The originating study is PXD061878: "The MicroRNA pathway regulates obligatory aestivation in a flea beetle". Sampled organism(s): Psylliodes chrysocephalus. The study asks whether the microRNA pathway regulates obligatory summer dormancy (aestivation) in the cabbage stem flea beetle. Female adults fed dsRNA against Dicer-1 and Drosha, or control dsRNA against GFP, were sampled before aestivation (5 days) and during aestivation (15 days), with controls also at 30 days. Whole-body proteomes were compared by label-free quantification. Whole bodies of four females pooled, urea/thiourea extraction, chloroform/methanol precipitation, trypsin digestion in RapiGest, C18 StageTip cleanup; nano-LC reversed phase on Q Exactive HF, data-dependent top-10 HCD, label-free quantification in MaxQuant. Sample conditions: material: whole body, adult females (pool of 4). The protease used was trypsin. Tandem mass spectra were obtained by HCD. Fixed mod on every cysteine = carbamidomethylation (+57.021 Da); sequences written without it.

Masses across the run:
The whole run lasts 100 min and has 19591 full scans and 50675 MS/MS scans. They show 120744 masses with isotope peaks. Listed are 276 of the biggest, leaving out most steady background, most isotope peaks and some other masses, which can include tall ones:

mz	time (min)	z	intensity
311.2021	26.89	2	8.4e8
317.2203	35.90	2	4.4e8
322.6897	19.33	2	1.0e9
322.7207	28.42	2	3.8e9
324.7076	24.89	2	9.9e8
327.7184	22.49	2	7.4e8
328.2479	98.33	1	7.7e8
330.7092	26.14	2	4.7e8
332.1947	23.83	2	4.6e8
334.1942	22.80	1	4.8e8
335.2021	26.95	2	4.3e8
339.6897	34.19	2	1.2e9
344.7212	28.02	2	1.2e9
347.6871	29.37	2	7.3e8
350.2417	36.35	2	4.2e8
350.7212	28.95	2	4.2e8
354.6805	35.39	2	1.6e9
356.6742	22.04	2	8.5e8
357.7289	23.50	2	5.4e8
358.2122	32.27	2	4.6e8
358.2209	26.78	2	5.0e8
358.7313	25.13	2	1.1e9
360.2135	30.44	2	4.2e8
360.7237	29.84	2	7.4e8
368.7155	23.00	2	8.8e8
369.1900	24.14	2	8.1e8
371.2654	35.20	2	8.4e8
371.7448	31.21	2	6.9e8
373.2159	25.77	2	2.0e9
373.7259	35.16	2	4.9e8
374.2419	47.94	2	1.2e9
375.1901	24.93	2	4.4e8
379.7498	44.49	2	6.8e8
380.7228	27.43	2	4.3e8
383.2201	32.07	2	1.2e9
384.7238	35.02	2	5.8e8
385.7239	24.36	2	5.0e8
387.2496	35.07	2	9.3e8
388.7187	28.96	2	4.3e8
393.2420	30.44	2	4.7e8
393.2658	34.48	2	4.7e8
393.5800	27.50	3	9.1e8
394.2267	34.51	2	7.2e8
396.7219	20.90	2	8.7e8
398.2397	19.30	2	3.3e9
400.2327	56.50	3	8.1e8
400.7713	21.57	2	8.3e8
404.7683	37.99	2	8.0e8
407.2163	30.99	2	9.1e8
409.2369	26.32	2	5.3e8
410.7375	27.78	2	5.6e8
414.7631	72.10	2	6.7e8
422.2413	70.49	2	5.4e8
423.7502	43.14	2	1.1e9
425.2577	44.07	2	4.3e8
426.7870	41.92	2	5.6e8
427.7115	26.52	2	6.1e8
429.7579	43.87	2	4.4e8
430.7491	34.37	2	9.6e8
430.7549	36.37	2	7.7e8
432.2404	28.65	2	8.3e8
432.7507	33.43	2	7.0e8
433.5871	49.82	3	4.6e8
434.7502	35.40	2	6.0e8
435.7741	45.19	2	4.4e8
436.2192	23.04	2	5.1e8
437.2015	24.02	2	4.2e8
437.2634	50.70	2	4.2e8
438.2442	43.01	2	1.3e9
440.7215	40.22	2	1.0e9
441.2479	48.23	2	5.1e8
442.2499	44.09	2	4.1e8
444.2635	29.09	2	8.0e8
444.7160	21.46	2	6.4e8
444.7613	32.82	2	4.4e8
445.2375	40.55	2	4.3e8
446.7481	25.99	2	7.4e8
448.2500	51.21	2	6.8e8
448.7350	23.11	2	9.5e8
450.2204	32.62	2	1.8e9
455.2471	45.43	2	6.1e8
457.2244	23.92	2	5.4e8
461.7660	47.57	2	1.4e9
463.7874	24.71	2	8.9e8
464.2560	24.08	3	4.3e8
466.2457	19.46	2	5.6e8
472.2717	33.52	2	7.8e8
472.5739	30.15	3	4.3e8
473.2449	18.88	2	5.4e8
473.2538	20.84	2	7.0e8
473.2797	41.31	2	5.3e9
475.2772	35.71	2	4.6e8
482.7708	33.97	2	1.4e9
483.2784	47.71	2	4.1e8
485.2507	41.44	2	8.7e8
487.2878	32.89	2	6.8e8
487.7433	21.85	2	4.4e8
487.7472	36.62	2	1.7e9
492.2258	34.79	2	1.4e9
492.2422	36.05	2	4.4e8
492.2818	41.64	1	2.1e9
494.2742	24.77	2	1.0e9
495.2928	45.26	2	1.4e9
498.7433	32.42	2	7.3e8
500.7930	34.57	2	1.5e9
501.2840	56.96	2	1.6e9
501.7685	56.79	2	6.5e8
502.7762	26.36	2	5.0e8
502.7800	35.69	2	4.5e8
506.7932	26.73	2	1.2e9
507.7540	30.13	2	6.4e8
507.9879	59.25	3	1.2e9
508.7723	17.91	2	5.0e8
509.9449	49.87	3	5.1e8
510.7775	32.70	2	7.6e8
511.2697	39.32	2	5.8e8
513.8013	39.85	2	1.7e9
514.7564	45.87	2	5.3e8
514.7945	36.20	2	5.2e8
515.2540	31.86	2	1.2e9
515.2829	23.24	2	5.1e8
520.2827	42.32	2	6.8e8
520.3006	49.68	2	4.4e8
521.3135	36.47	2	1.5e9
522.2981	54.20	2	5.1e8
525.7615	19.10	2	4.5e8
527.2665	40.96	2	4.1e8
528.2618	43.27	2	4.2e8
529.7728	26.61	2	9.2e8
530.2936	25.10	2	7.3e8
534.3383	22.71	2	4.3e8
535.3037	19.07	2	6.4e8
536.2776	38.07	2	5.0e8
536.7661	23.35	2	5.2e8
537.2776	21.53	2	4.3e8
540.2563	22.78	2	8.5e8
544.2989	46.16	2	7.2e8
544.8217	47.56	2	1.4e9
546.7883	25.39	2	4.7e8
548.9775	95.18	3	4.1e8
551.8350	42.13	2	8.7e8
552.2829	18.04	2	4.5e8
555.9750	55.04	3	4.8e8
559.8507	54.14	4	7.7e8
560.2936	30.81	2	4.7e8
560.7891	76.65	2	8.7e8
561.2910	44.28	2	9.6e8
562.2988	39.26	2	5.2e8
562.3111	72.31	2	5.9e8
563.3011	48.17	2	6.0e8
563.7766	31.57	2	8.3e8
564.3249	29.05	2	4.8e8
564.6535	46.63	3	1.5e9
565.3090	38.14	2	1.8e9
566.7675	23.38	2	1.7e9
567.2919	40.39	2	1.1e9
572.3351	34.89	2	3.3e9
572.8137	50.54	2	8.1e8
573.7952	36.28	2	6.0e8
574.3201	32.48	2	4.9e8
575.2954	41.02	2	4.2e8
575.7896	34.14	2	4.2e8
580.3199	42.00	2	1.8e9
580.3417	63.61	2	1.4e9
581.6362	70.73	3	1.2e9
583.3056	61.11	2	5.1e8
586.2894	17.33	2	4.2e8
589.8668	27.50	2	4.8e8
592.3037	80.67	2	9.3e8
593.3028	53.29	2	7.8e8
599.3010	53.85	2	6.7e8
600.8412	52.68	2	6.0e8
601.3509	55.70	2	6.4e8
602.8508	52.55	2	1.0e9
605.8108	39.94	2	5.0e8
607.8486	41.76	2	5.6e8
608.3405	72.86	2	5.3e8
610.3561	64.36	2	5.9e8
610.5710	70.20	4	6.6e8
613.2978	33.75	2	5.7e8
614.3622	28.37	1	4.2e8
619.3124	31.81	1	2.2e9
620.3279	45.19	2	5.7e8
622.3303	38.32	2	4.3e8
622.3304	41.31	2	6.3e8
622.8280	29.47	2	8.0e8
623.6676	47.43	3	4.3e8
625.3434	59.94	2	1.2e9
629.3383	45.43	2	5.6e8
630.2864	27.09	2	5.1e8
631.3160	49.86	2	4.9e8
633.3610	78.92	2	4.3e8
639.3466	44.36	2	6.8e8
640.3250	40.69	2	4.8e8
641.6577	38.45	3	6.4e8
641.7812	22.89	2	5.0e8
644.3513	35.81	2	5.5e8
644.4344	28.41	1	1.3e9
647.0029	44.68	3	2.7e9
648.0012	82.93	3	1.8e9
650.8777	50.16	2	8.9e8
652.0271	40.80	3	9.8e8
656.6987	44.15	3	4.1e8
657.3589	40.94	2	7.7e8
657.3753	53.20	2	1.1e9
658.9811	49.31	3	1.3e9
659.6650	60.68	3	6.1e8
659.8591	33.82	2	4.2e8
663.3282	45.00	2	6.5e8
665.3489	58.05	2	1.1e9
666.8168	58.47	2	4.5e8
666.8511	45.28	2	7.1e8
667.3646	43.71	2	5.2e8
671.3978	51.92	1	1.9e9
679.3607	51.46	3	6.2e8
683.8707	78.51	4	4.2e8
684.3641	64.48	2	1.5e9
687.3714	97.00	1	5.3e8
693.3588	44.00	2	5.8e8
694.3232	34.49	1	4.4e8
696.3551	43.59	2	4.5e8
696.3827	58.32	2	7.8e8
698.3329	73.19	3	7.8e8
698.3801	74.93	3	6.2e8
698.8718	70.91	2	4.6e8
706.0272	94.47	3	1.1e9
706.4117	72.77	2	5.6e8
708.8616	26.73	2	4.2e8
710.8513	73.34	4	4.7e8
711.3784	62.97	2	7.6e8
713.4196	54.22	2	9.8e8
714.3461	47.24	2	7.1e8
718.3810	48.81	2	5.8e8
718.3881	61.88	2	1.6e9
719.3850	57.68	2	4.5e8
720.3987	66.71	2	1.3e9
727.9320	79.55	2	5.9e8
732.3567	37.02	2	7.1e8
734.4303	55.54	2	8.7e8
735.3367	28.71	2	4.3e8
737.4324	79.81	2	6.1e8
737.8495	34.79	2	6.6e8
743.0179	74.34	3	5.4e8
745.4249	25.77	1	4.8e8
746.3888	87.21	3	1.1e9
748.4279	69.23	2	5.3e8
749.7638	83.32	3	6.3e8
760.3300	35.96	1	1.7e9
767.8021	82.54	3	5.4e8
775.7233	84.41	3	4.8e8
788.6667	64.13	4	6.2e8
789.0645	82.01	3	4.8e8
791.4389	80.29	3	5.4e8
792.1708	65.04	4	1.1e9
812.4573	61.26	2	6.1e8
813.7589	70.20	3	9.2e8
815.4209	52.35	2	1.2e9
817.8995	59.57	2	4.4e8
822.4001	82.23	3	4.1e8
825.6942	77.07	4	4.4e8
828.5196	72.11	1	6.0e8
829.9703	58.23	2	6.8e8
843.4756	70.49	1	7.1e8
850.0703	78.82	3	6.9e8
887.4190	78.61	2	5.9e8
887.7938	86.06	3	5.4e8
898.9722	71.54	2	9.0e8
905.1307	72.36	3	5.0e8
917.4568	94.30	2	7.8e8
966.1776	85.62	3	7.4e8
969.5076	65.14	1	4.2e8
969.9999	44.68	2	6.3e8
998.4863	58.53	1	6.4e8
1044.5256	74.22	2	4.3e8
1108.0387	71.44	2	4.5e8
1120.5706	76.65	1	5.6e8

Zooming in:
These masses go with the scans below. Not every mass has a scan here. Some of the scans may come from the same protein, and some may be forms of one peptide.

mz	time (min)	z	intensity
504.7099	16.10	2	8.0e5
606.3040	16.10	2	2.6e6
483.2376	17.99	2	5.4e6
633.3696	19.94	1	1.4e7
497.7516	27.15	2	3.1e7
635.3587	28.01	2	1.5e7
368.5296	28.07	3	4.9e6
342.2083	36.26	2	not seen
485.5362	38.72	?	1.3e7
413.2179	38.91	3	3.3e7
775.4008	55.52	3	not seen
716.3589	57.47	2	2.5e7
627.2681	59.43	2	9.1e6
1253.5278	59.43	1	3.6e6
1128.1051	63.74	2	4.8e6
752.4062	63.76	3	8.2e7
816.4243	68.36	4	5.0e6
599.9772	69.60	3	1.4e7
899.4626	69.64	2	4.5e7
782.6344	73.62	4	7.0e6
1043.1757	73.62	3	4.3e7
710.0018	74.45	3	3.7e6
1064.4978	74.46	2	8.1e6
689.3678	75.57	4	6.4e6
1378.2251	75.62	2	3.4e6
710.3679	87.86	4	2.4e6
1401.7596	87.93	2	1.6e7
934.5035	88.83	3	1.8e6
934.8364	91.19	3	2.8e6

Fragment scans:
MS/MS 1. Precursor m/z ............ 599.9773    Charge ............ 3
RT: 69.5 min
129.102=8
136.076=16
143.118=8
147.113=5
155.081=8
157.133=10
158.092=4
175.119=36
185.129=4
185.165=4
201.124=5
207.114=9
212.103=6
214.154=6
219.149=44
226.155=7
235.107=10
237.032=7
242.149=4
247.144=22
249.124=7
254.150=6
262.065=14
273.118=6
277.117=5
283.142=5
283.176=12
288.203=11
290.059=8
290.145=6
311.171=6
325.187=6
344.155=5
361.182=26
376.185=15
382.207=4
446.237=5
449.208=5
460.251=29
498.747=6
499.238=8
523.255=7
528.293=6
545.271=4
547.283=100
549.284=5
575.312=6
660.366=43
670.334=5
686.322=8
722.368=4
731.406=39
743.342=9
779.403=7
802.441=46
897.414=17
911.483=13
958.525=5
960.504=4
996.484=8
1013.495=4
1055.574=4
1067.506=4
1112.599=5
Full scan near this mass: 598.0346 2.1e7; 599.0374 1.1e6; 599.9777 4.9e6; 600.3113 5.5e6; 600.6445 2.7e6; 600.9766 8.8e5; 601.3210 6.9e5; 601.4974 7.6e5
Match: FVEFYGPGVAALSVADR
Match probability: 0.99
Source protein: Cytoplasmic aconitate hydratase (PSYICH_LOCUS13773, A0A9P0DBD9)
Interpreted peaks: {"Imm-Y": 136.076, "internal GP": 155.081, "internal AL-28": 157.133, "y1-17": 158.092, "y1": 175.119, "internal AL": 185.129, "internal LS": 201.124, "internal GPG": 212.103, "a2": 219.149, "internal VAA": 242.149, "b2": 247.144, "internal EF-28": 249.124, "internal PGV": 254.150, "y2-17": 273.118, "internal EF": 277.117, "y2": 290.145, "internal GPGV": 311.171, "internal PGVA": 325.187, "y3-17": 344.155, "y3": 361.182, "b3": 376.185, "y4": 460.251, "b4": 523.255, "y11^2": 528.293, "y5": 547.283, "y6": 660.366, "b5": 686.322, "y7": 731.406, "b6": 743.342, "y8": 802.441, "b8": 897.414, "y10": 958.525, "b9": 996.484, "y11": 1055.574, "b10": 1067.506, "y12": 1112.599}

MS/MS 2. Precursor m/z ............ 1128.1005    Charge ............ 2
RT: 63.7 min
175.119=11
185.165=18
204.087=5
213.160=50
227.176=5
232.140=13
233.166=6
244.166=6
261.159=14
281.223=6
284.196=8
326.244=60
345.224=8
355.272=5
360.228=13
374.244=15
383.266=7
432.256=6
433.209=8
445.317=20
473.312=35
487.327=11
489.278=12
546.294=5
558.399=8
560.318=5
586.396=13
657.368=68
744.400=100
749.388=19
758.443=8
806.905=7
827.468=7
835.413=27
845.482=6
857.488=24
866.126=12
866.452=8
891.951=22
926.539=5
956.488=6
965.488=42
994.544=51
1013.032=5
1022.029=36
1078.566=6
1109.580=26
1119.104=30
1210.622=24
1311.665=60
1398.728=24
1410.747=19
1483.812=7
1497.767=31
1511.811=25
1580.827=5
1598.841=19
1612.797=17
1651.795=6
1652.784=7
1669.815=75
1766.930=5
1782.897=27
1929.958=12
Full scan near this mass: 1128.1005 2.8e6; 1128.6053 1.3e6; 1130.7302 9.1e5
Match: VLLFLGDSVTTDHISPAGSIGR
Match probability: 0.99
Source protein: Cytoplasmic aconitate hydratase (PSYICH_LOCUS13773, A0A9P0DBD9)
Interpreted peaks: {"y1": 175.119, "a2": 185.165, "b2": 213.160, "internal LL": 227.176, "y2": 232.140, "internal LF-28": 233.166, "internal LF": 261.159, "b3": 326.244, "y3": 345.224, "internal LLF": 374.244, "y4": 432.256, "internal FLGD": 433.209, "a4": 445.317, "b4": 473.312, "internal LLFL": 487.327, "y5": 489.278, "a5": 558.399, "y6": 560.318, "b5": 586.396, "y7": 657.368, "y8": 744.400, "y15^2": 749.388, "b7": 758.443, "y16^2": 806.905, "b8-18": 827.468, "y17^2": 835.413, "b8": 845.482, "y9": 857.488, "y18^2": 891.951, "b9-18": 926.539, "y19-18^2": 956.488, "y19^2": 965.488, "y10": 994.544, "y20-18^2": 1013.032, "y20^2": 1022.029, "y21^2": 1078.566, "y11": 1109.580, "parent-18^2": 1119.104, "y12": 1210.622, "y13": 1311.665, "b13": 1398.728, "y14": 1410.747, "a14": 1483.812, "y15": 1497.767, "b14": 1511.811, "b15-18": 1580.827, "b15": 1598.841, "y16": 1612.797, "y17-18": 1651.795, "y17-17": 1652.784, "y17": 1669.815, "b17": 1766.930, "y18": 1782.897, "y19": 1929.958}

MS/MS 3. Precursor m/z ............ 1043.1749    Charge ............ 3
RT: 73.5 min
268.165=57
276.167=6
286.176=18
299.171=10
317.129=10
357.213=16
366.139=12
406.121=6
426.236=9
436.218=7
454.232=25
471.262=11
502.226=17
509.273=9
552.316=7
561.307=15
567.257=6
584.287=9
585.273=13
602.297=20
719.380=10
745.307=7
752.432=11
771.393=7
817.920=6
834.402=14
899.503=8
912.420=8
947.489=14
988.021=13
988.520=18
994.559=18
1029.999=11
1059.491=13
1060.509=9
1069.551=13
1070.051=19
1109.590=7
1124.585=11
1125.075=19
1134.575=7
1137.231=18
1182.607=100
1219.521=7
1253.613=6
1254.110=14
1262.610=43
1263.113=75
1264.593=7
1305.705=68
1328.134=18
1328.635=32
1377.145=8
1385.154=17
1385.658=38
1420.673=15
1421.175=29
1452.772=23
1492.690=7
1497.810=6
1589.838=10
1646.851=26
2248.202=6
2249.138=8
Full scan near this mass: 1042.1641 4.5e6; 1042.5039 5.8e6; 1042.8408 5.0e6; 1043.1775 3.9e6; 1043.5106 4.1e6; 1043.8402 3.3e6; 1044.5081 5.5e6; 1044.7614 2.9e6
Match: ATIANMCPEYGATVGHFPVDEISLTYLR as its M+2 isotope
Match probability: 0.99
Source protein: Cytoplasmic aconitate hydratase (PSYICH_LOCUS13773, A0A9P0DBD9)
Interpreted peaks: {"b3-18": 268.165, "b3": 286.176, "internal IAN": 299.171, "internal ANM": 317.129, "b4": 357.213, "internal NMC": 406.121, "b5-17": 454.232, "b5": 471.262, "y4": 552.316, "b6-18": 584.287, "b6-17": 585.273, "b6": 602.297, "b7-17": 745.307, "y6": 752.432, "y18^2": 988.021, "y18^2 isotope": 988.520, "y8": 994.559, "y19^2": 1069.551, "y19^2 isotope": 1070.051, "y9": 1109.590, "y20-18^2": 1125.075, "y21^2": 1182.607, "y22-18^2": 1253.613, "y22-17^2": 1254.110, "y22^2": 1262.610, "y22^2 isotope": 1263.113, "y11": 1305.705, "y23^2": 1328.134, "y23^2 isotope": 1328.635, "y24^2": 1385.154, "y24^2 isotope": 1385.658, "y25^2": 1420.673, "y25^2 isotope": 1421.175, "y12": 1452.772, "y13": 1589.838, "y14": 1646.851, "y20-18": 2249.138}

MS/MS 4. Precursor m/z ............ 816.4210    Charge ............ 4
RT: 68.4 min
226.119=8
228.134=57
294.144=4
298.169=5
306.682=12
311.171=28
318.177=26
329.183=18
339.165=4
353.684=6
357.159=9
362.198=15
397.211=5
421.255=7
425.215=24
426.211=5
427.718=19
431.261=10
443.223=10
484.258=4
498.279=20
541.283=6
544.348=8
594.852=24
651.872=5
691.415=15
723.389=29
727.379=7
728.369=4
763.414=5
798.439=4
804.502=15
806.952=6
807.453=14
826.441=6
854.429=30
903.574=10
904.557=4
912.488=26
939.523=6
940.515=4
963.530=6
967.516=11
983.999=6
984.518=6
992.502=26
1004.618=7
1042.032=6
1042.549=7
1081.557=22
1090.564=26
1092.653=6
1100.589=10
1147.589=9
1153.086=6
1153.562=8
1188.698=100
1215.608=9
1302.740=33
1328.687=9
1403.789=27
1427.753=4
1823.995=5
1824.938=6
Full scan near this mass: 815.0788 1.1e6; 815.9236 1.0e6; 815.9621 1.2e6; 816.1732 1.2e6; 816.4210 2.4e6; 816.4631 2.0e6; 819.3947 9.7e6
Match: RLGGNPQMINPVCPADLVIDHSIQVDFVR as its M+2 isotope
Match probability: 0.99
Source protein: Cytoplasmic aconitate hydratase (PSYICH_LOCUS13773, A0A9P0DBD9)
Interpreted peaks: {"internal PQ": 226.119, "internal IN": 228.134, "b6^2": 298.169, "internal NPV": 311.171, "y5^2": 318.177, "internal SIQ": 329.183, "b7-17^2": 353.684, "internal PQM": 357.159, "b7^2": 362.198, "internal PADL": 397.211, "y3": 421.255, "b8^2": 427.718, "b9^2": 484.258, "b5": 498.279, "b10^2": 541.283, "b7": 723.389, "y19^3": 727.379, "y6": 763.414, "b8": 854.429, "y16^2": 912.488, "a9": 939.523, "y8": 963.530, "b9": 967.516, "y17-17^2": 983.999, "y17^2": 992.502, "y18^2": 1042.032, "b10": 1081.557, "y19^2": 1090.564, "y9": 1100.589, "y20^2": 1147.589, "y10": 1215.608, "y11": 1328.687, "y12": 1427.753}

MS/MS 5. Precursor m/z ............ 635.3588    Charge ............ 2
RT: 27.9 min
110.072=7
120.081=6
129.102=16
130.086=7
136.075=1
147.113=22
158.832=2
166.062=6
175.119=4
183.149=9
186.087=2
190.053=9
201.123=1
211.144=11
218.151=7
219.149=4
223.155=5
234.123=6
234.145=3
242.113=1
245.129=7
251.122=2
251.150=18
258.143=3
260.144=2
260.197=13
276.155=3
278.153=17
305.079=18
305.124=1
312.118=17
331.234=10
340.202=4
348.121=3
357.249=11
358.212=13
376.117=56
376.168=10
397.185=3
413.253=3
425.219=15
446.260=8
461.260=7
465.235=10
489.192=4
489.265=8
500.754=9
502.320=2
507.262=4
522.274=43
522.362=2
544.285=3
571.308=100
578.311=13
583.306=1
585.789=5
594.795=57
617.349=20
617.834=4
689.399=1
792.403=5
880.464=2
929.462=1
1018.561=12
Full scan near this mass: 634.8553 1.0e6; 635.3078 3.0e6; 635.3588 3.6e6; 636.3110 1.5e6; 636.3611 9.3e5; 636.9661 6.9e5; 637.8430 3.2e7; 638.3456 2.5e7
Match: LHGQMTVLLEK as its M+1 isotope
Match probability: 0.85
Source protein: glutathione transferase (PSYICH_LOCUS2439, A0A9P0CD23)
Interpreted peaks: {"Imm-H": 110.072, "y1-18": 129.102, "y1-17": 130.086, "y1": 147.113, "a2": 223.155, "b2": 251.150, "y2-18": 258.143, "y2": 276.155, "y4": 502.320, "y10^2": 578.311, "b8": 880.464, "y9": 1018.561}

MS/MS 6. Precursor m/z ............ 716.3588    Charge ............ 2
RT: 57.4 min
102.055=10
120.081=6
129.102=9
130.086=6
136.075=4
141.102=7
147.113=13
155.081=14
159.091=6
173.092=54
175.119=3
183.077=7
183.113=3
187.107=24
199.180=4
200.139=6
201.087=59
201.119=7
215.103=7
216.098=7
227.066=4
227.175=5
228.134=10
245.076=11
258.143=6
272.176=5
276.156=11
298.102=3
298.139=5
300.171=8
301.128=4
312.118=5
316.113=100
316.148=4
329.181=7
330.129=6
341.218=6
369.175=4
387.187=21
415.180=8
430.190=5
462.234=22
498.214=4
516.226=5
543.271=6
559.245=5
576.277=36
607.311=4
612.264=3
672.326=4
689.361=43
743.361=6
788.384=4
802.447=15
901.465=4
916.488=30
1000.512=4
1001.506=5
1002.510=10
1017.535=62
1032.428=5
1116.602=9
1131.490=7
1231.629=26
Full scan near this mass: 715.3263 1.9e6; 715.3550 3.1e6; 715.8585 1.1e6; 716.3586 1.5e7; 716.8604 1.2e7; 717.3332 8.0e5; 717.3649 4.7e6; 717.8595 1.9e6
Match: AEDVTNILNWEK
Match probability: 0.99
Source protein: Cytoplasmic aconitate hydratase (PSYICH_LOCUS13773, A0A9P0DBD9)
Interpreted peaks: {"Imm-E": 102.055, "y1-18": 129.102, "y1-17": 130.086, "y1": 147.113, "Imm-W": 159.091, "a2": 173.092, "b2-18": 183.077, "internal DV-28": 187.107, "internal IL-28": 199.180, "internal NI-28": 200.139, "b2": 201.087, "internal DV": 215.103, "internal TN": 216.098, "internal ED-18": 227.066, "internal IL": 227.175, "internal NI": 228.134, "internal ED": 245.076, "y2-18": 258.143, "y2": 276.156, "b3-18": 298.102, "internal DVT-18": 298.139, "internal NW": 301.128, "b3": 316.113, "internal DVT": 316.148, "internal TNI": 329.181, "internal NIL": 341.218, "a4": 387.187, "b4": 415.180, "internal DVTN": 430.190, "y3": 462.234, "b5-18": 498.214, "b5": 516.226, "y4-17": 559.245, "y4": 576.277, "y10-18^2": 607.311, "b6-18": 612.264, "y5": 689.361, "b7": 743.361, "y6": 802.447, "y7": 916.488, "y8-17": 1000.512, "y8-17 isotope": 1001.506, "y8": 1017.535, "y9": 1116.602, "y10": 1231.629}

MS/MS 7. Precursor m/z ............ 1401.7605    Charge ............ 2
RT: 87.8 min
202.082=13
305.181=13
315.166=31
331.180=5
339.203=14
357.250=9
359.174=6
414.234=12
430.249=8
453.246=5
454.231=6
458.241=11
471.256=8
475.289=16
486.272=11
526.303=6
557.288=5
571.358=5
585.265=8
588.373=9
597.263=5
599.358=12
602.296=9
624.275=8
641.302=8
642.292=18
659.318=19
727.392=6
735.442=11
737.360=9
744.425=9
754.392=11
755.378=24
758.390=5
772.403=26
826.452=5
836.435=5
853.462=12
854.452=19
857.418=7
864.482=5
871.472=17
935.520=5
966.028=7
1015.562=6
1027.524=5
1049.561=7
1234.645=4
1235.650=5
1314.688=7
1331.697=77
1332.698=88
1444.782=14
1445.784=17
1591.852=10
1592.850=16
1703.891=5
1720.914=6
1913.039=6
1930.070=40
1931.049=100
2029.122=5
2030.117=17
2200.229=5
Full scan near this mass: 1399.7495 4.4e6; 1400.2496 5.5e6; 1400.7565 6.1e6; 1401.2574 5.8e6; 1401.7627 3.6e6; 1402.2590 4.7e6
Match: SNLVGMGIVPLQFLPGQNAEFLGLTGK as its M+2 isotope
Match probability: 0.60
Not ruled out: SNLVGMGIVPLQ[Deamidated]FLPGQNAEFLGLTGK as its M+1 isotope [0.35]
Deamidation and a 13C precursor both add about 1 Da.
Source protein: Cytoplasmic aconitate hydratase (PSYICH_LOCUS13773, A0A9P0DBD9)
Interpreted peaks (top candidate): {"b2": 202.082, "y3": 305.181, "b3": 315.166, "internal PLQ": 339.203, "internal GMGI": 359.174, "b4": 414.234, "b5-18": 453.246, "b5-17": 454.231, "b5": 471.256, "y5": 475.289, "internal PLQF": 486.272, "b6-17": 585.265, "y6": 588.373, "internal PGQNAE": 597.263, "internal PLQFL": 599.358, "b6": 602.296, "b7-18": 641.302, "b7-17": 642.292, "b7": 659.318, "y7": 735.442, "b8-18": 754.392, "b8-17": 755.378, "b8": 772.403, "b9-18": 853.462, "b9-17": 854.452, "y8": 864.482, "b9": 871.472, "y9": 935.520, "y10": 1049.561, "y12": 1234.645, "y12 isotope": 1235.650, "y13": 1331.697, "y13 isotope": 1332.698, "y14": 1444.782, "y14 isotope": 1445.784, "y15": 1591.852, "y15 isotope": 1592.850, "y19": 2029.122, "y19 isotope": 2030.117}

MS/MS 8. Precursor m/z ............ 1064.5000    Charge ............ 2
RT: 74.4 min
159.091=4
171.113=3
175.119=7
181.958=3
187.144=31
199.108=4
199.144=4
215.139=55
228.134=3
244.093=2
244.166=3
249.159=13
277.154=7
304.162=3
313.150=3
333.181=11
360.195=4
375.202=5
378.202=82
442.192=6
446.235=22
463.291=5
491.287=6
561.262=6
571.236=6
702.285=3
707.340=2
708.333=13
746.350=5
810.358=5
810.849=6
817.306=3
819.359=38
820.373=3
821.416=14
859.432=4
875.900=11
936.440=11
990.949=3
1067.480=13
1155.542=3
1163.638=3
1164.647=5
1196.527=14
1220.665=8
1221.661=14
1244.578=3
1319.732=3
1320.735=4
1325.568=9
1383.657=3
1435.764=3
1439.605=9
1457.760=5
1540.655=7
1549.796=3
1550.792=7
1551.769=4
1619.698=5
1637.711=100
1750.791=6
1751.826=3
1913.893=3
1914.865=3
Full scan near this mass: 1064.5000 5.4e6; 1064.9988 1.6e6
Match: TIYLPTNEEMDIFDAAER
Match probability: 0.99
Source protein: Cytoplasmic aconitate hydratase (PSYICH_LOCUS13773, A0A9P0DBD9)
Interpreted peaks: {"internal PT-28": 171.113, "y1": 175.119, "a2": 187.144, "internal PT": 199.108, "b2": 215.139, "internal NE": 244.093, "internal IY-28": 249.159, "internal IY": 277.154, "y2": 304.162, "internal PTN": 313.150, "b3-18": 360.195, "y3": 375.202, "b3": 378.202, "internal PTNE": 442.192, "y4": 446.235, "a4": 463.291, "b4": 491.287, "y5": 561.262, "internal PTNEE": 571.236, "y6": 708.333, "y14-18^2": 810.358, "y14-17^2": 810.849, "y14^2": 819.359, "y7": 821.416, "y15^2": 875.900, "y8": 936.440, "y9": 1067.480, "y10": 1196.527, "y11": 1325.568, "y12": 1439.605, "y13": 1540.655, "y14-18": 1619.698, "y14": 1637.711, "y15": 1750.791}

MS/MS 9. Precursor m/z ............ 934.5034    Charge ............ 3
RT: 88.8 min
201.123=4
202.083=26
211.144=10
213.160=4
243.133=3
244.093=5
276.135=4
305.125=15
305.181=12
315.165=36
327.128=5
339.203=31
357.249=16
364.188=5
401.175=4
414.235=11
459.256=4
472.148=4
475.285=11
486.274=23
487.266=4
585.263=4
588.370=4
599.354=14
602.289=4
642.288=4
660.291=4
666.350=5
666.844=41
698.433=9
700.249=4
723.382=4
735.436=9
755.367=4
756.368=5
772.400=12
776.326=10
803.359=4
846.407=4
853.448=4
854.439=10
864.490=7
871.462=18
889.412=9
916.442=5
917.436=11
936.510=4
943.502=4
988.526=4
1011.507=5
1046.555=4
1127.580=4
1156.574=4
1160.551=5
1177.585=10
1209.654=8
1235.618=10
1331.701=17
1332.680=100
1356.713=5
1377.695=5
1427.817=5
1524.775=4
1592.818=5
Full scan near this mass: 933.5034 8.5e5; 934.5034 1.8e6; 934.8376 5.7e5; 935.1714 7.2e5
Match: SNLVGMGIVPLQFLPGQN[Deamidated]AEFLGLTGK
Match probability: 0.60
Not ruled out: SNLVGMGIVPLQFLPGQ[Deamidated]NAEFLGLTGK [0.35]
The doubt is over which residue is modified.
Source protein: Cytoplasmic aconitate hydratase (PSYICH_LOCUS13773, A0A9P0DBD9)
Interpreted peaks (top candidate): {"y4-17^2": 201.123, "b2": 202.083, "internal PL": 211.144, "internal LV": 213.160, "internal QN[Deamidated]": 244.093, "internal QF": 276.135, "y3": 305.181, "b3": 315.165, "internal PLQ": 339.203, "b4": 414.235, "y9-18^2": 459.256, "y5": 475.285, "b6-17": 585.263, "y6": 588.370, "internal PLQFL": 599.354, "b6": 602.289, "b7-17": 642.288, "y13^2": 666.844, "y14^2": 723.382, "y7": 735.436, "b8-17": 755.367, "b8": 772.400, "b9-18": 853.448, "b9-17": 854.439, "y8": 864.490, "b9": 871.462, "b12": 1209.654, "y12": 1235.618, "y13": 1332.680, "b13": 1356.713, "y15": 1592.818}

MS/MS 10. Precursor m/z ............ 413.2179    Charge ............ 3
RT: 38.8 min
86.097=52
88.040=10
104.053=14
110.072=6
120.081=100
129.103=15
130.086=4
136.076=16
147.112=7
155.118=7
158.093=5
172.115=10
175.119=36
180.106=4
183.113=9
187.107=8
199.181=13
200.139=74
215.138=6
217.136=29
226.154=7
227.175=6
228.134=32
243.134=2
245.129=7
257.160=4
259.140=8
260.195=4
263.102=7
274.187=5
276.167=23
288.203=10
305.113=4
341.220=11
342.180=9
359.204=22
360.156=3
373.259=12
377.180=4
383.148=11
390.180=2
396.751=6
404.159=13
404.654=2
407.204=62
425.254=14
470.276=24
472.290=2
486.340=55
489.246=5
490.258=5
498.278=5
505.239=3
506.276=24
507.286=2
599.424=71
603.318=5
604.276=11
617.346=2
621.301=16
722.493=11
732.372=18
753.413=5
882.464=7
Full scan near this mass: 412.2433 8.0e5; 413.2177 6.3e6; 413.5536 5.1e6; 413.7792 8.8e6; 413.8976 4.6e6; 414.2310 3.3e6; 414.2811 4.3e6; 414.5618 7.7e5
Match: KPPFFDVMTR
Match probability: 0.99
Source protein: Cytoplasmic aconitate hydratase (PSYICH_LOCUS13773, A0A9P0DBD9)
Interpreted peaks: {"Imm-D": 88.040, "Imm-M": 104.053, "Imm-F": 120.081, "y1-17": 158.093, "y1": 175.119, "b2": 226.154, "y4-17^2": 245.129, "y2-17": 259.140, "y2": 276.167, "internal PPF": 342.180, "y3-17": 390.180, "y3": 407.204, "b4": 470.276, "y4-17": 489.246, "y4": 506.276, "y5-17": 604.276, "b5": 617.346, "y5": 621.301, "b6": 732.372}

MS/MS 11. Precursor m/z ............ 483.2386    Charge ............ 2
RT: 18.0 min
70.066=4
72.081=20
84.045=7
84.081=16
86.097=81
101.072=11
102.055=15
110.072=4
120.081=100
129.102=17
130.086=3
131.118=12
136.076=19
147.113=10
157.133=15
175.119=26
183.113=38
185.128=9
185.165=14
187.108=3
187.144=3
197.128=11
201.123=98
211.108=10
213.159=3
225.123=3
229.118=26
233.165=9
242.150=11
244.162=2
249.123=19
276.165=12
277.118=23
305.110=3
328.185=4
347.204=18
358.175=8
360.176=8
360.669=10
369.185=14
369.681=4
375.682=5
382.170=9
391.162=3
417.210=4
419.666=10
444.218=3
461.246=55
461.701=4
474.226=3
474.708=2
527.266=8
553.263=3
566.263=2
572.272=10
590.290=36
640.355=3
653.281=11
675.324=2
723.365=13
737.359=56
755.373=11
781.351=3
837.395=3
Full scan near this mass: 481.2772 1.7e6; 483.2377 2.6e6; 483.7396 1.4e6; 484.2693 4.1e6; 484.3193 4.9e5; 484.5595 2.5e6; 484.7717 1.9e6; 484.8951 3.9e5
Match: EVFENATR
Match probability: 0.99
Source protein: Ras-like GTP-binding protein Rho1 (PSYICH_LOCUS2290, A0A9P0CNA3)
Interpreted peaks: {"Imm-V": 72.081, "Imm-E-18": 84.045, "a1": 102.055, "Imm-F": 120.081, "y1": 175.119, "a2": 201.123, "b2-18": 211.108, "b2": 229.118, "internal FE-28": 249.123, "y2": 276.165, "internal FE": 277.118, "y3": 347.204, "b3-18": 358.175, "y6-18^2": 360.176, "y6-17^2": 360.669, "y6^2": 369.185, "internal FEN": 391.162, "y4-17": 444.218, "y4": 461.246, "y5": 590.290, "y6": 737.359}

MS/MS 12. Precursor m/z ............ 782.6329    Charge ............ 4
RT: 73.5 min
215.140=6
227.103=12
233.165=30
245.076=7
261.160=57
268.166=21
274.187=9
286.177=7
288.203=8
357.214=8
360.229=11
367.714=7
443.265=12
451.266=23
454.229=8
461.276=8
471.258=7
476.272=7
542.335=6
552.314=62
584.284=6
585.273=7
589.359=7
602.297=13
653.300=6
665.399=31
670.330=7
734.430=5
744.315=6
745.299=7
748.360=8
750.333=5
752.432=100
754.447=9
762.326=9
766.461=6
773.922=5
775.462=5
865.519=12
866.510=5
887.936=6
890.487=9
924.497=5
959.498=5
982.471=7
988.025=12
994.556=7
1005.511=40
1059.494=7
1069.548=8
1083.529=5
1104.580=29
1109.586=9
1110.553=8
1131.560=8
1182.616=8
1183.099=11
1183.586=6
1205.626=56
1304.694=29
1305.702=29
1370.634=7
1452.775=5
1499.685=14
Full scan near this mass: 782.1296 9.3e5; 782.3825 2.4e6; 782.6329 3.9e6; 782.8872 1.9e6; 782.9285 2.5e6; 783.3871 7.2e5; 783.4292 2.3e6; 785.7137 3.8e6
Match: ATIANMCPEYGATVGHFPVDEISLTYLR as its M+2 isotope
Match probability: 0.99
Source protein: Cytoplasmic aconitate hydratase (PSYICH_LOCUS13773, A0A9P0DBD9)
Interpreted peaks: {"internal TI": 215.140, "internal PE": 227.103, "internal DE": 245.076, "b3-18": 268.166, "b3": 286.177, "y2": 288.203, "b4": 357.214, "y6-18^2": 367.714, "a5": 443.265, "y3": 451.266, "b5-17": 454.229, "b5": 471.258, "y4": 552.314, "b6-18": 584.284, "b6-17": 585.273, "b6": 602.297, "y5": 665.399, "b7-18": 744.315, "b7-17": 745.299, "y6": 752.432, "b7": 762.326, "y7": 865.519, "y17^2": 959.498, "y18^2": 988.025, "y8": 994.556, "y19^2": 1069.548, "y9": 1109.586, "y11": 1305.702, "y12": 1452.775}

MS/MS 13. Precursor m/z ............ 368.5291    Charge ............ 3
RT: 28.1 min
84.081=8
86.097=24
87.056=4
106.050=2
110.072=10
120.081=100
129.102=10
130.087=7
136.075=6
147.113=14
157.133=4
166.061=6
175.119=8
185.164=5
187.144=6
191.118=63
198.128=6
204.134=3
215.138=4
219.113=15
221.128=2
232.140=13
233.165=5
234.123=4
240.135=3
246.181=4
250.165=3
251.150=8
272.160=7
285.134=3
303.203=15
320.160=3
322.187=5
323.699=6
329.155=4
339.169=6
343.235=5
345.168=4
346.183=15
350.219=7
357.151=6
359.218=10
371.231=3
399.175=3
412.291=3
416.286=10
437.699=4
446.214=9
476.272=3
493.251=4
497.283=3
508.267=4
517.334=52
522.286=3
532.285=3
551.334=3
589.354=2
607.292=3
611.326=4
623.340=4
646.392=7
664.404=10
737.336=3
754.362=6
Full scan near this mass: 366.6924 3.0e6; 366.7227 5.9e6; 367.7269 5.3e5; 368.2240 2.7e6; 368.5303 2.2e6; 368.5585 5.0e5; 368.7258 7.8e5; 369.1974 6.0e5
Match: VIHFNFNGR
Match probability: 0.99
Source protein: glutathione transferase (PSYICH_LOCUS2439, A0A9P0CD23)
Interpreted peaks: {"Imm-L/I": 86.097, "Imm-N": 87.056, "Imm-H": 110.072, "Imm-F": 120.081, "y1": 175.119, "a2": 185.164, "y2": 232.140, "y3-17": 329.155, "y3": 346.183, "b3": 350.219, "internal HFN": 399.175, "y7-17^2": 437.699, "y7^2": 446.214, "y4": 493.251, "b4": 497.283, "y5": 607.292, "b5": 611.326, "y6-17": 737.336, "y6": 754.362}

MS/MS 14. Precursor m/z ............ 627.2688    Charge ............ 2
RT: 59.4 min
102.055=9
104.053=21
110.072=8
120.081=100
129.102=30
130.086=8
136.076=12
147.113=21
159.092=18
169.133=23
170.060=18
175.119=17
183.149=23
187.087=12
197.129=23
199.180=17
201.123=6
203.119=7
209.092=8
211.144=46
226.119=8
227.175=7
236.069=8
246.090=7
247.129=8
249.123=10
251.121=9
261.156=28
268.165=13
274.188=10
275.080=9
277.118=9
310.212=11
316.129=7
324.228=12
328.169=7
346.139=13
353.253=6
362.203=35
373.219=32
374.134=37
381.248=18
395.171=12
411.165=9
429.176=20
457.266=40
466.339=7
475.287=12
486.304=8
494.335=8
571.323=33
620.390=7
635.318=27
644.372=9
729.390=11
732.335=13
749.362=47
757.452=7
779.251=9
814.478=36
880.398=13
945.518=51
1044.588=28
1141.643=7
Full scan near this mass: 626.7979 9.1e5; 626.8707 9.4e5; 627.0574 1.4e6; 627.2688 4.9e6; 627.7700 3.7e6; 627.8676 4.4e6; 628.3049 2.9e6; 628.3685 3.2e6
Match: [Gln->pyro-Glu]-QDFMNCLTNK
Match probability: 0.99
Source protein: Cytoplasmic aconitate hydratase (PSYICH_LOCUS13773, A0A9P0DBD9)
Interpreted peaks: {"Imm-M": 104.053, "Imm-F": 120.081, "y1-18": 129.102, "y1-17": 130.086, "y1": 147.113, "y2": 261.156, "a3": 346.139, "y3": 362.203, "b3": 374.134, "y4": 475.287, "y5": 635.318, "y6-17": 732.335, "y6": 749.362, "b6": 779.251, "y7": 880.398}
Probably mixed in: LPVMGLQLEVR (2+), giving y1 175.119, b2 211.144, y2 274.188, b3 310.212, y5 644.372, y6 757.452, y7 814.478, y8 945.518, y9 1044.588, y10 1141.643

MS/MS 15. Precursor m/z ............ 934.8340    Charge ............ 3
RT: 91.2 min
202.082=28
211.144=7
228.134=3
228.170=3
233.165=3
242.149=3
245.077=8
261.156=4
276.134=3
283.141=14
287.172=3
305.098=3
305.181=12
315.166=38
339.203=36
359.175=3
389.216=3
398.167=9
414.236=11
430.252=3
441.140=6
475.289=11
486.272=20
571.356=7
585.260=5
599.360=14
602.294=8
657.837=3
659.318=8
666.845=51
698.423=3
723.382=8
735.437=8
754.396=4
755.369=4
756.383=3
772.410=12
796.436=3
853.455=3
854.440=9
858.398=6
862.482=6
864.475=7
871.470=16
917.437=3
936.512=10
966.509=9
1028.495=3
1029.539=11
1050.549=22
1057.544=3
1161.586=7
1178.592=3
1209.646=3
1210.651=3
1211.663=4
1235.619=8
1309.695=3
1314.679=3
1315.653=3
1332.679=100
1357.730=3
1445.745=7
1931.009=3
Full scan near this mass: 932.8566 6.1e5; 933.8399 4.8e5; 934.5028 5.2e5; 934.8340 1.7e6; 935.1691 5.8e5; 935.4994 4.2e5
Match: SNLVGMGIVPLQFLPGQN[Deamidated]AEFLGLTGK as its M+1 isotope
Match probability: 0.90
Source protein: Cytoplasmic aconitate hydratase (PSYICH_LOCUS13773, A0A9P0DBD9)
Interpreted peaks: {"b2": 202.082, "internal PL": 211.144, "internal NL": 228.134, "internal LQ": 242.149, "internal QF": 276.134, "internal PGQ": 283.141, "a3": 287.172, "y3": 305.181, "b3": 315.166, "internal PLQ": 339.203, "internal GMGI": 359.175, "internal LQF": 389.216, "internal PGQN[Deamidated]": 398.167, "b4": 414.236, "y5": 475.289, "internal PLQF": 486.272, "b6-17": 585.260, "b6": 602.294, "y13-18^2": 657.837, "b7": 659.318, "y13^2": 666.845, "y14^2": 723.382, "y7": 735.437, "b8-18": 754.396, "b8-17": 755.369, "b8": 772.410, "b9-18": 853.455, "b9-17": 854.440, "y8": 864.475, "b9": 871.470, "y10": 1050.549, "y11-17": 1161.586, "y11": 1178.592, "b12": 1209.646, "b12 isotope": 1210.651, "b12 2nd isotope": 1211.663, "y12": 1235.619, "y13-18": 1314.679, "y13-17": 1315.653, "y13": 1332.679, "y26^2": 1357.730, "y14": 1445.745, "y18": 1931.009}

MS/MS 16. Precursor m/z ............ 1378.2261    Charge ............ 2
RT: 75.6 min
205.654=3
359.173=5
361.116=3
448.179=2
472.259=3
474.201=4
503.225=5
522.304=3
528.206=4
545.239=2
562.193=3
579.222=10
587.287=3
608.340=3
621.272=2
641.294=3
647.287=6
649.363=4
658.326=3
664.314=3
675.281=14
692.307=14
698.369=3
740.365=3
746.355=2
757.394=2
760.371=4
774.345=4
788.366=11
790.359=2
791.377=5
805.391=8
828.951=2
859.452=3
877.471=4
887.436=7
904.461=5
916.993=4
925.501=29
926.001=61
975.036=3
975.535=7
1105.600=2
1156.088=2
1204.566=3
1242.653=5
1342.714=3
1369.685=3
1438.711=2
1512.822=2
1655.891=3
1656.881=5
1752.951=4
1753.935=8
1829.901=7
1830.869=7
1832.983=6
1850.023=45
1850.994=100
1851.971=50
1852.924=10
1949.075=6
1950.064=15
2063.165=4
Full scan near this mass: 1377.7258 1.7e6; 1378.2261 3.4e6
Match: AFDNMLIVPPGSGIVHQVN[Deamidated]LEYLAR as its M+1 isotope
Match probability: 0.35
Not ruled out: AFDNMLIVPPGSGIVHQ[Deamidated]VNLEYLAR as its M+1 isotope [0.25]; AFDNMLIVPPGSGIVHQVNLEYLAR as its M+2 isotope [0.25]
Deamidation and a 13C precursor both add about 1 Da.
Source protein: Cytoplasmic aconitate hydratase (PSYICH_LOCUS13773, A0A9P0DBD9)
Interpreted peaks (top candidate): {"b4": 448.179, "internal NMLI": 472.259, "internal DNML": 474.201, "y4": 522.304, "b5-17": 562.193, "b5": 579.222, "a6": 664.314, "b6-17": 675.281, "b6": 692.307, "b7-17": 788.366, "b7": 805.391, "y15^2": 828.951, "y16^2": 877.471, "b8-17": 887.436, "b8": 904.461, "y17-18^2": 916.993, "y17^2": 926.001, "y18^2": 975.535, "y11": 1342.714, "y13": 1512.822, "y15": 1656.881, "y16": 1753.935, "y17-18": 1832.983, "y17": 1850.994, "y18": 1950.064, "y19": 2063.165}

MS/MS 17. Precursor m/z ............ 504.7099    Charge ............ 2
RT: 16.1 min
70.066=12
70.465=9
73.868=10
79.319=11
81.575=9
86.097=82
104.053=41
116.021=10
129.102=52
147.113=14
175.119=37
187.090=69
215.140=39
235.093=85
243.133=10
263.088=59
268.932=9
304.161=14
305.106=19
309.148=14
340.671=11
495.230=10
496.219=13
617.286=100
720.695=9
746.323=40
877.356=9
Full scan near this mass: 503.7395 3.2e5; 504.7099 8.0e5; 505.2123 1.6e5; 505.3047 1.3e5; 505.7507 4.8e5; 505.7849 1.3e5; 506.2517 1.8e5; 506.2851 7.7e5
Match: MMEPSEER
Match probability: 0.98
Source protein: glutathione transferase (PSYICH_LOCUS2439, A0A9P0CD23)
Interpreted peaks: {"Imm-P": 70.066, "Imm-M": 104.053, "y1": 175.119, "a2": 235.093, "b2": 263.088, "y2": 304.161, "y5^2": 309.148, "y5": 617.286, "y6": 746.323}

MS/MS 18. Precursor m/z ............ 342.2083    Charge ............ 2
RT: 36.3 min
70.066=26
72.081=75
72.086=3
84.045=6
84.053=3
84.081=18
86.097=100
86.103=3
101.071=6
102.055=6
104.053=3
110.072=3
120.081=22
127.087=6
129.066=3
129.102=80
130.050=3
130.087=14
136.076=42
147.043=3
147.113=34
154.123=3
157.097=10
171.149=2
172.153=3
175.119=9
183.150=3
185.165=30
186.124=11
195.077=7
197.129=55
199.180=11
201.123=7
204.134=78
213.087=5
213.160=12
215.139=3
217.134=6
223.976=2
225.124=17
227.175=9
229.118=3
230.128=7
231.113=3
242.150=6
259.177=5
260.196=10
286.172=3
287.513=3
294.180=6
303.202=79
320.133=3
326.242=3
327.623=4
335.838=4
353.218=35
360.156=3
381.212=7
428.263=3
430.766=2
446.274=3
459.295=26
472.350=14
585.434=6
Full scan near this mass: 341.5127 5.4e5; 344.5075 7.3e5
Match: [Gln->pyro-Glu]-QLGVVGK
Match probability: 0.90
Source protein: Cytoplasmic aconitate hydratase (PSYICH_LOCUS13773, A0A9P0DBD9)
Interpreted peaks: {"Imm-V": 72.081, "a1": 84.045, "Imm-K-17": 84.081, "Imm-L/I": 86.097, "Imm-Q": 101.071, "y1-18": 129.102, "y1-17": 130.087, "y1": 147.113, "internal GV": 157.097, "y2-18": 186.124, "a2": 197.129, "y2": 204.134, "b2": 225.124, "y3": 303.202, "a4": 353.218, "b4": 381.212, "y5": 459.295}

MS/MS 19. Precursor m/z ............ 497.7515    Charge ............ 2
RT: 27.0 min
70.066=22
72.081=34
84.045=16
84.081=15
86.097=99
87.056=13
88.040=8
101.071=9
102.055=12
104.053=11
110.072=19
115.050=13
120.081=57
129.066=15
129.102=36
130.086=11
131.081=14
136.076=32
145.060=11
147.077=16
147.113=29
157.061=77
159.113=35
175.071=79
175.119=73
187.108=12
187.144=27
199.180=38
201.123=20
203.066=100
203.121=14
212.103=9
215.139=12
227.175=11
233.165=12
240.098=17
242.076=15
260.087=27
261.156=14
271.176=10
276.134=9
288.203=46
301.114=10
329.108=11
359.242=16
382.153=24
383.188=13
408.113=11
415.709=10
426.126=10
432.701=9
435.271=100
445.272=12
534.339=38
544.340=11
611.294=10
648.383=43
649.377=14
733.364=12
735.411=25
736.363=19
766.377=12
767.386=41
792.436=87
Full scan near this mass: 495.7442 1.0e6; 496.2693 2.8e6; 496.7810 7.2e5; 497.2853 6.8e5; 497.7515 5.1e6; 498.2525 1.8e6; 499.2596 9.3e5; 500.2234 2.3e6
Match: SDGSNVFLR
Match probability: 0.99
Source protein: Cytoplasmic aconitate hydratase (PSYICH_LOCUS13773, A0A9P0DBD9)
Interpreted peaks: {"Imm-V": 72.081, "Imm-L/I": 86.097, "Imm-N": 87.056, "Imm-D": 88.040, "Imm-F": 120.081, "internal GS": 145.060, "a2": 175.071, "y1": 175.119, "b2": 203.066, "b3-18": 242.076, "b3": 260.087, "y2-17": 271.176, "y2": 288.203, "b4-18": 329.108, "y3": 435.271, "y4": 534.339, "y5": 648.383, "y6": 735.411, "y7": 792.436}

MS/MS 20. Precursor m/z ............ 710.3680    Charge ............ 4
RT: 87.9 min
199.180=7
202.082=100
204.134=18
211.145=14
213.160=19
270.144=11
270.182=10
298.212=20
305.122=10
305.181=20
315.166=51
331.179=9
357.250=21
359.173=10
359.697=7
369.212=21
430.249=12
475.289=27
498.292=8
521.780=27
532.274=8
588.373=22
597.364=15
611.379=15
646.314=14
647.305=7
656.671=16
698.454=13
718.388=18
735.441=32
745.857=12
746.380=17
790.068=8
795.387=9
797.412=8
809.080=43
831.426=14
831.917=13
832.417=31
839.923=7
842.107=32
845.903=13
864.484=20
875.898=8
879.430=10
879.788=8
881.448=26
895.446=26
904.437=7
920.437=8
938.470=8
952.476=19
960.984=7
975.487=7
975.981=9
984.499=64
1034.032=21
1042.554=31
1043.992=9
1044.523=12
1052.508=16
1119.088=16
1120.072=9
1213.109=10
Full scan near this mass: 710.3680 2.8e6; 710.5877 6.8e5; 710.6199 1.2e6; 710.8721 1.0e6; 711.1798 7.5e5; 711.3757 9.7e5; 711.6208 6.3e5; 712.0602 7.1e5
Match: SNLVGMGIVPLQFLPGQNAEFLGLTGK with a calcium ion in place of two protons (+37.947 Da) (unlocalised)
Match probability: 0.40
Source protein: Cytoplasmic aconitate hydratase (PSYICH_LOCUS13773, A0A9P0DBD9), if the peptide is right
Interpreted peaks: {"b2": 202.082, "y2": 204.134, "internal LVG": 270.182, "y3": 305.181, "b3": 315.166, "internal GMGI": 359.173, "y5": 475.289, "y6": 588.373, "y7": 735.441, "y16^2": 879.430, "y18-18^2": 975.487, "y18-17^2": 975.981, "y18^2": 984.499, "y19^2": 1034.032, "y21^2": 1119.088, "y23^2": 1213.109}

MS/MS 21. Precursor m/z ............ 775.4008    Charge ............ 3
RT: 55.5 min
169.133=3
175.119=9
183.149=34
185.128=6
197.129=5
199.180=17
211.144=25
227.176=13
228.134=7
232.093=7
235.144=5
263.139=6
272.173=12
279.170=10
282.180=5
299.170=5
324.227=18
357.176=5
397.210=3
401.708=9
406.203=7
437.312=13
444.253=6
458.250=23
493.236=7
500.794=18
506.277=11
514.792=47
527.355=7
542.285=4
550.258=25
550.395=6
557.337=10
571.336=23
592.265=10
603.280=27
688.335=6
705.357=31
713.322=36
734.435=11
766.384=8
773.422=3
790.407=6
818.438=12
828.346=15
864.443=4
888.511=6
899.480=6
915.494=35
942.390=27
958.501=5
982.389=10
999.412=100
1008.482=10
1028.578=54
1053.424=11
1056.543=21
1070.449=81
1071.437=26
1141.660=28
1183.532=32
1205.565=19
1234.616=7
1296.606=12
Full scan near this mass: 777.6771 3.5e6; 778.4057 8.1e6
Match: YGKNEIPLIIIAGNDYGSGSSR
Match probability: 0.99
Source protein: Cytoplasmic aconitate hydratase (PSYICH_LOCUS13773, A0A9P0DBD9)
Interpreted peaks: {"y1": 175.119, "internal IP-28": 183.149, "internal IA": 185.128, "internal LI-28": 199.180, "internal IP": 211.144, "internal LI": 227.176, "internal SGS": 232.093, "internal IPL": 324.227, "internal NEI": 357.176, "b7^2": 401.708, "y4": 406.203, "internal IPLI": 437.312, "b8^2": 458.250, "y5": 493.236, "b9-17^2": 506.277, "b9^2": 514.792, "y6": 550.258, "internal PLIII": 550.395, "b10^2": 571.336, "b6-17": 688.335, "b6": 705.357, "y7": 713.322, "y8": 828.346, "b8": 915.494, "y9": 942.390, "y10-17": 982.389, "y10": 999.412, "b9": 1028.578, "y11-17": 1053.424, "y11": 1070.449, "b10": 1141.660, "y12": 1183.532, "y13": 1296.606}

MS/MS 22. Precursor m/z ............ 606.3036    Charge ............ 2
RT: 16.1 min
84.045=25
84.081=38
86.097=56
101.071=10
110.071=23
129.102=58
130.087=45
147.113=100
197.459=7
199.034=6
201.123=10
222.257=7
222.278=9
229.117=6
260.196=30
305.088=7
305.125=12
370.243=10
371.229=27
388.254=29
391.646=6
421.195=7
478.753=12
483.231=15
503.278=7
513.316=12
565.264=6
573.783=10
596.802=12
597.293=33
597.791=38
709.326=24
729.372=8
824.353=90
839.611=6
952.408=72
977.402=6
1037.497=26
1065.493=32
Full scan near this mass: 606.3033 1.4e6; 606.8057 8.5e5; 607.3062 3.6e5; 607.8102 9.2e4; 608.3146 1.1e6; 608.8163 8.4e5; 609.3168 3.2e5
Match: [Gln->pyro-Glu]-QTNRPEDQIK
Match probability: 0.90
Source protein: Cytoplasmic aconitate hydratase (PSYICH_LOCUS13773, A0A9P0DBD9)
Interpreted peaks: {"a1": 84.045, "Imm-K-17": 84.081, "Imm-L/I": 86.097, "Imm-Q": 101.071, "y1-18": 129.102, "y1-17": 130.087, "y1": 147.113, "y2": 260.196, "y3-18": 370.243, "y3-17": 371.229, "y3": 388.254, "b4": 483.231, "y4": 503.278, "parent-18^2": 597.293, "parent-17^2": 597.791, "b6": 709.326, "y6": 729.372, "b7": 824.353, "b8": 952.408, "a9": 1037.497, "b9": 1065.493}

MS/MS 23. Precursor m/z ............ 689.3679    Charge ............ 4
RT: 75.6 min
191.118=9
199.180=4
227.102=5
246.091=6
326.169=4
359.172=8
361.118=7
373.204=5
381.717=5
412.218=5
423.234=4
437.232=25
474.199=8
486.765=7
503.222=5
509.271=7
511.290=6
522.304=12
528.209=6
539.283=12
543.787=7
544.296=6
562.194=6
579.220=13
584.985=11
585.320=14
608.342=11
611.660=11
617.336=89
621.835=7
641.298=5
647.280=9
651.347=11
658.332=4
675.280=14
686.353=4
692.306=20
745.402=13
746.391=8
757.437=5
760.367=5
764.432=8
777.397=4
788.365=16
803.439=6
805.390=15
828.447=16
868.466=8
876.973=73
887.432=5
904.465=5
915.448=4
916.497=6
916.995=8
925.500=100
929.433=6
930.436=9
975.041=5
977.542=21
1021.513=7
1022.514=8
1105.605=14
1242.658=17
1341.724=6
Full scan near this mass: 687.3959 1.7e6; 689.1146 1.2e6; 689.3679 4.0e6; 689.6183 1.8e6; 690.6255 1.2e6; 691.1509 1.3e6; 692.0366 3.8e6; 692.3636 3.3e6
Match: AFDNMLIVPPGSGIVHQVNLEYLAR as its M+1 isotope
Match probability: 0.99
Source protein: Cytoplasmic aconitate hydratase (PSYICH_LOCUS13773, A0A9P0DBD9)
Interpreted peaks: {"a2": 191.118, "internal NM": 246.091, "internal NML": 359.172, "internal DNM": 361.118, "internal PGSGI": 412.218, "internal DNML": 474.199, "internal PPGSGI": 509.271, "internal PGSGIV": 511.290, "y4": 522.304, "y9-18^2": 544.296, "b5-17": 562.194, "b5": 579.220, "y16^3": 584.985, "y16^3 isotope": 585.320, "y17^3": 617.336, "y10^2": 621.835, "y5": 651.347, "b6-17": 675.280, "b6": 692.306, "y6": 764.432, "a7": 777.397, "b7-17": 788.365, "b7": 805.390, "y15^2": 828.447, "y16-17^2": 868.466, "y16^2": 876.973, "b8-17": 887.432, "b8": 904.465, "y17-18^2": 916.497, "y17-18^2 isotope": 916.995, "y17^2": 925.500, "y18^2": 975.041, "y8": 977.542, "y9": 1105.605, "y10": 1242.658, "y11": 1341.724}

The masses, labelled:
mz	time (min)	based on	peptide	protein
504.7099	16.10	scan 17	MMEPSEER	glutathione transferase (A0A9P0CD23)
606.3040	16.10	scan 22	[Gln->pyro-Glu]-QTNRPEDQIK	Cytoplasmic aconitate hydratase (A0A9P0DBD9)
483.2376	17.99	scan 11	EVFENATR	Ras-like GTP-binding protein Rho1 (A0A9P0CNA3)
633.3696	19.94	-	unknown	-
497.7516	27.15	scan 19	SDGSNVFLR	Cytoplasmic aconitate hydratase (A0A9P0DBD9)
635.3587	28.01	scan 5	LHGQMTVLLEK as its M+1 isotope	glutathione transferase (A0A9P0CD23)
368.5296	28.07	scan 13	VIHFNFNGR	glutathione transferase (A0A9P0CD23)
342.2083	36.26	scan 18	[Gln->pyro-Glu]-QLGVVGK	Cytoplasmic aconitate hydratase (A0A9P0DBD9)
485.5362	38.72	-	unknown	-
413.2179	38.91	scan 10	KPPFFDVMTR	Cytoplasmic aconitate hydratase (A0A9P0DBD9)
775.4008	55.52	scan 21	YGKNEIPLIIIAGNDYGSGSSR	Cytoplasmic aconitate hydratase (A0A9P0DBD9)
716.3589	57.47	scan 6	AEDVTNILNWEK	Cytoplasmic aconitate hydratase (A0A9P0DBD9)
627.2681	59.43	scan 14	[Gln->pyro-Glu]-QDFMNCLTNK	Cytoplasmic aconitate hydratase (A0A9P0DBD9)
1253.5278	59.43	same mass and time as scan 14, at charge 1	[Gln->pyro-Glu]-QDFMNCLTNK	Cytoplasmic aconitate hydratase (A0A9P0DBD9)
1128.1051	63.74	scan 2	VLLFLGDSVTTDHISPAGSIGR	Cytoplasmic aconitate hydratase (A0A9P0DBD9)
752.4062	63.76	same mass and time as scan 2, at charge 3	VLLFLGDSVTTDHISPAGSIGR	Cytoplasmic aconitate hydratase (A0A9P0DBD9)
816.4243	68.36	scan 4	RLGGNPQMINPVCPADLVIDHSIQVDFVR as its M+2 isotope	Cytoplasmic aconitate hydratase (A0A9P0DBD9)
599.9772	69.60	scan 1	FVEFYGPGVAALSVADR	Cytoplasmic aconitate hydratase (A0A9P0DBD9)
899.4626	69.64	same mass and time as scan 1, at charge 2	FVEFYGPGVAALSVADR	Cytoplasmic aconitate hydratase (A0A9P0DBD9)
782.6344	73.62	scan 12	ATIANMCPEYGATVGHFPVDEISLTYLR as its M+2 isotope	Cytoplasmic aconitate hydratase (A0A9P0DBD9)
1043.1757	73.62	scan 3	ATIANMCPEYGATVGHFPVDEISLTYLR as its M+2 isotope	Cytoplasmic aconitate hydratase (A0A9P0DBD9)
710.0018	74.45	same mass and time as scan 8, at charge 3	TIYLPTNEEMDIFDAAER	Cytoplasmic aconitate hydratase (A0A9P0DBD9)
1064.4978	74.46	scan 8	TIYLPTNEEMDIFDAAER	Cytoplasmic aconitate hydratase (A0A9P0DBD9)
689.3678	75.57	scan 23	AFDNMLIVPPGSGIVHQVNLEYLAR as its M+1 isotope	Cytoplasmic aconitate hydratase (A0A9P0DBD9)
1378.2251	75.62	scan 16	AFDNMLIVPPGSGIVHQVN[Deamidated]LEYLAR as its M+1 isotope (uncertain)	Cytoplasmic aconitate hydratase (A0A9P0DBD9)
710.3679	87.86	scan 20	SNLVGMGIVPLQFLPGQNAEFLGLTGK with a calcium ion in place of two protons (+37.947 Da); the site is not settled (only a guess)	Cytoplasmic aconitate hydratase (A0A9P0DBD9), if the peptide is right
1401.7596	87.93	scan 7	SNLVGMGIVPLQFLPGQNAEFLGLTGK as its M+2 isotope (uncertain)	Cytoplasmic aconitate hydratase (A0A9P0DBD9)
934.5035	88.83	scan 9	SNLVGMGIVPLQFLPGQN[Deamidated]AEFLGLTGK (site uncertain)	Cytoplasmic aconitate hydratase (A0A9P0DBD9)
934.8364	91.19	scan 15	SNLVGMGIVPLQFLPGQN[Deamidated]AEFLGLTGK as its M+1 isotope	Cytoplasmic aconitate hydratase (A0A9P0DBD9)

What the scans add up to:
- Scans 1, 2, 3, 4, 6, 7, 8, 9, 10, 12, 14, 15, 16, 18, 19, 21, 22 and 23: 14 peptides of Cytoplasmic aconitate hydratase (PSYICH_LOCUS13773, A0A9P0DBD9). These scans cover residues 58-69, 109-137, 166-190, 275-336, 392-401, 584-592, 650-659, 672-693, 746-785 and 811-837 of its 894 residues. Scan 20 may belong here too.
- Scans 5, 13 and 17: 3 peptides of glutathione transferase (PSYICH_LOCUS2439, A0A9P0CD23). These scans cover residues 7-15, 107-114 and 122-132 of its 181 residues.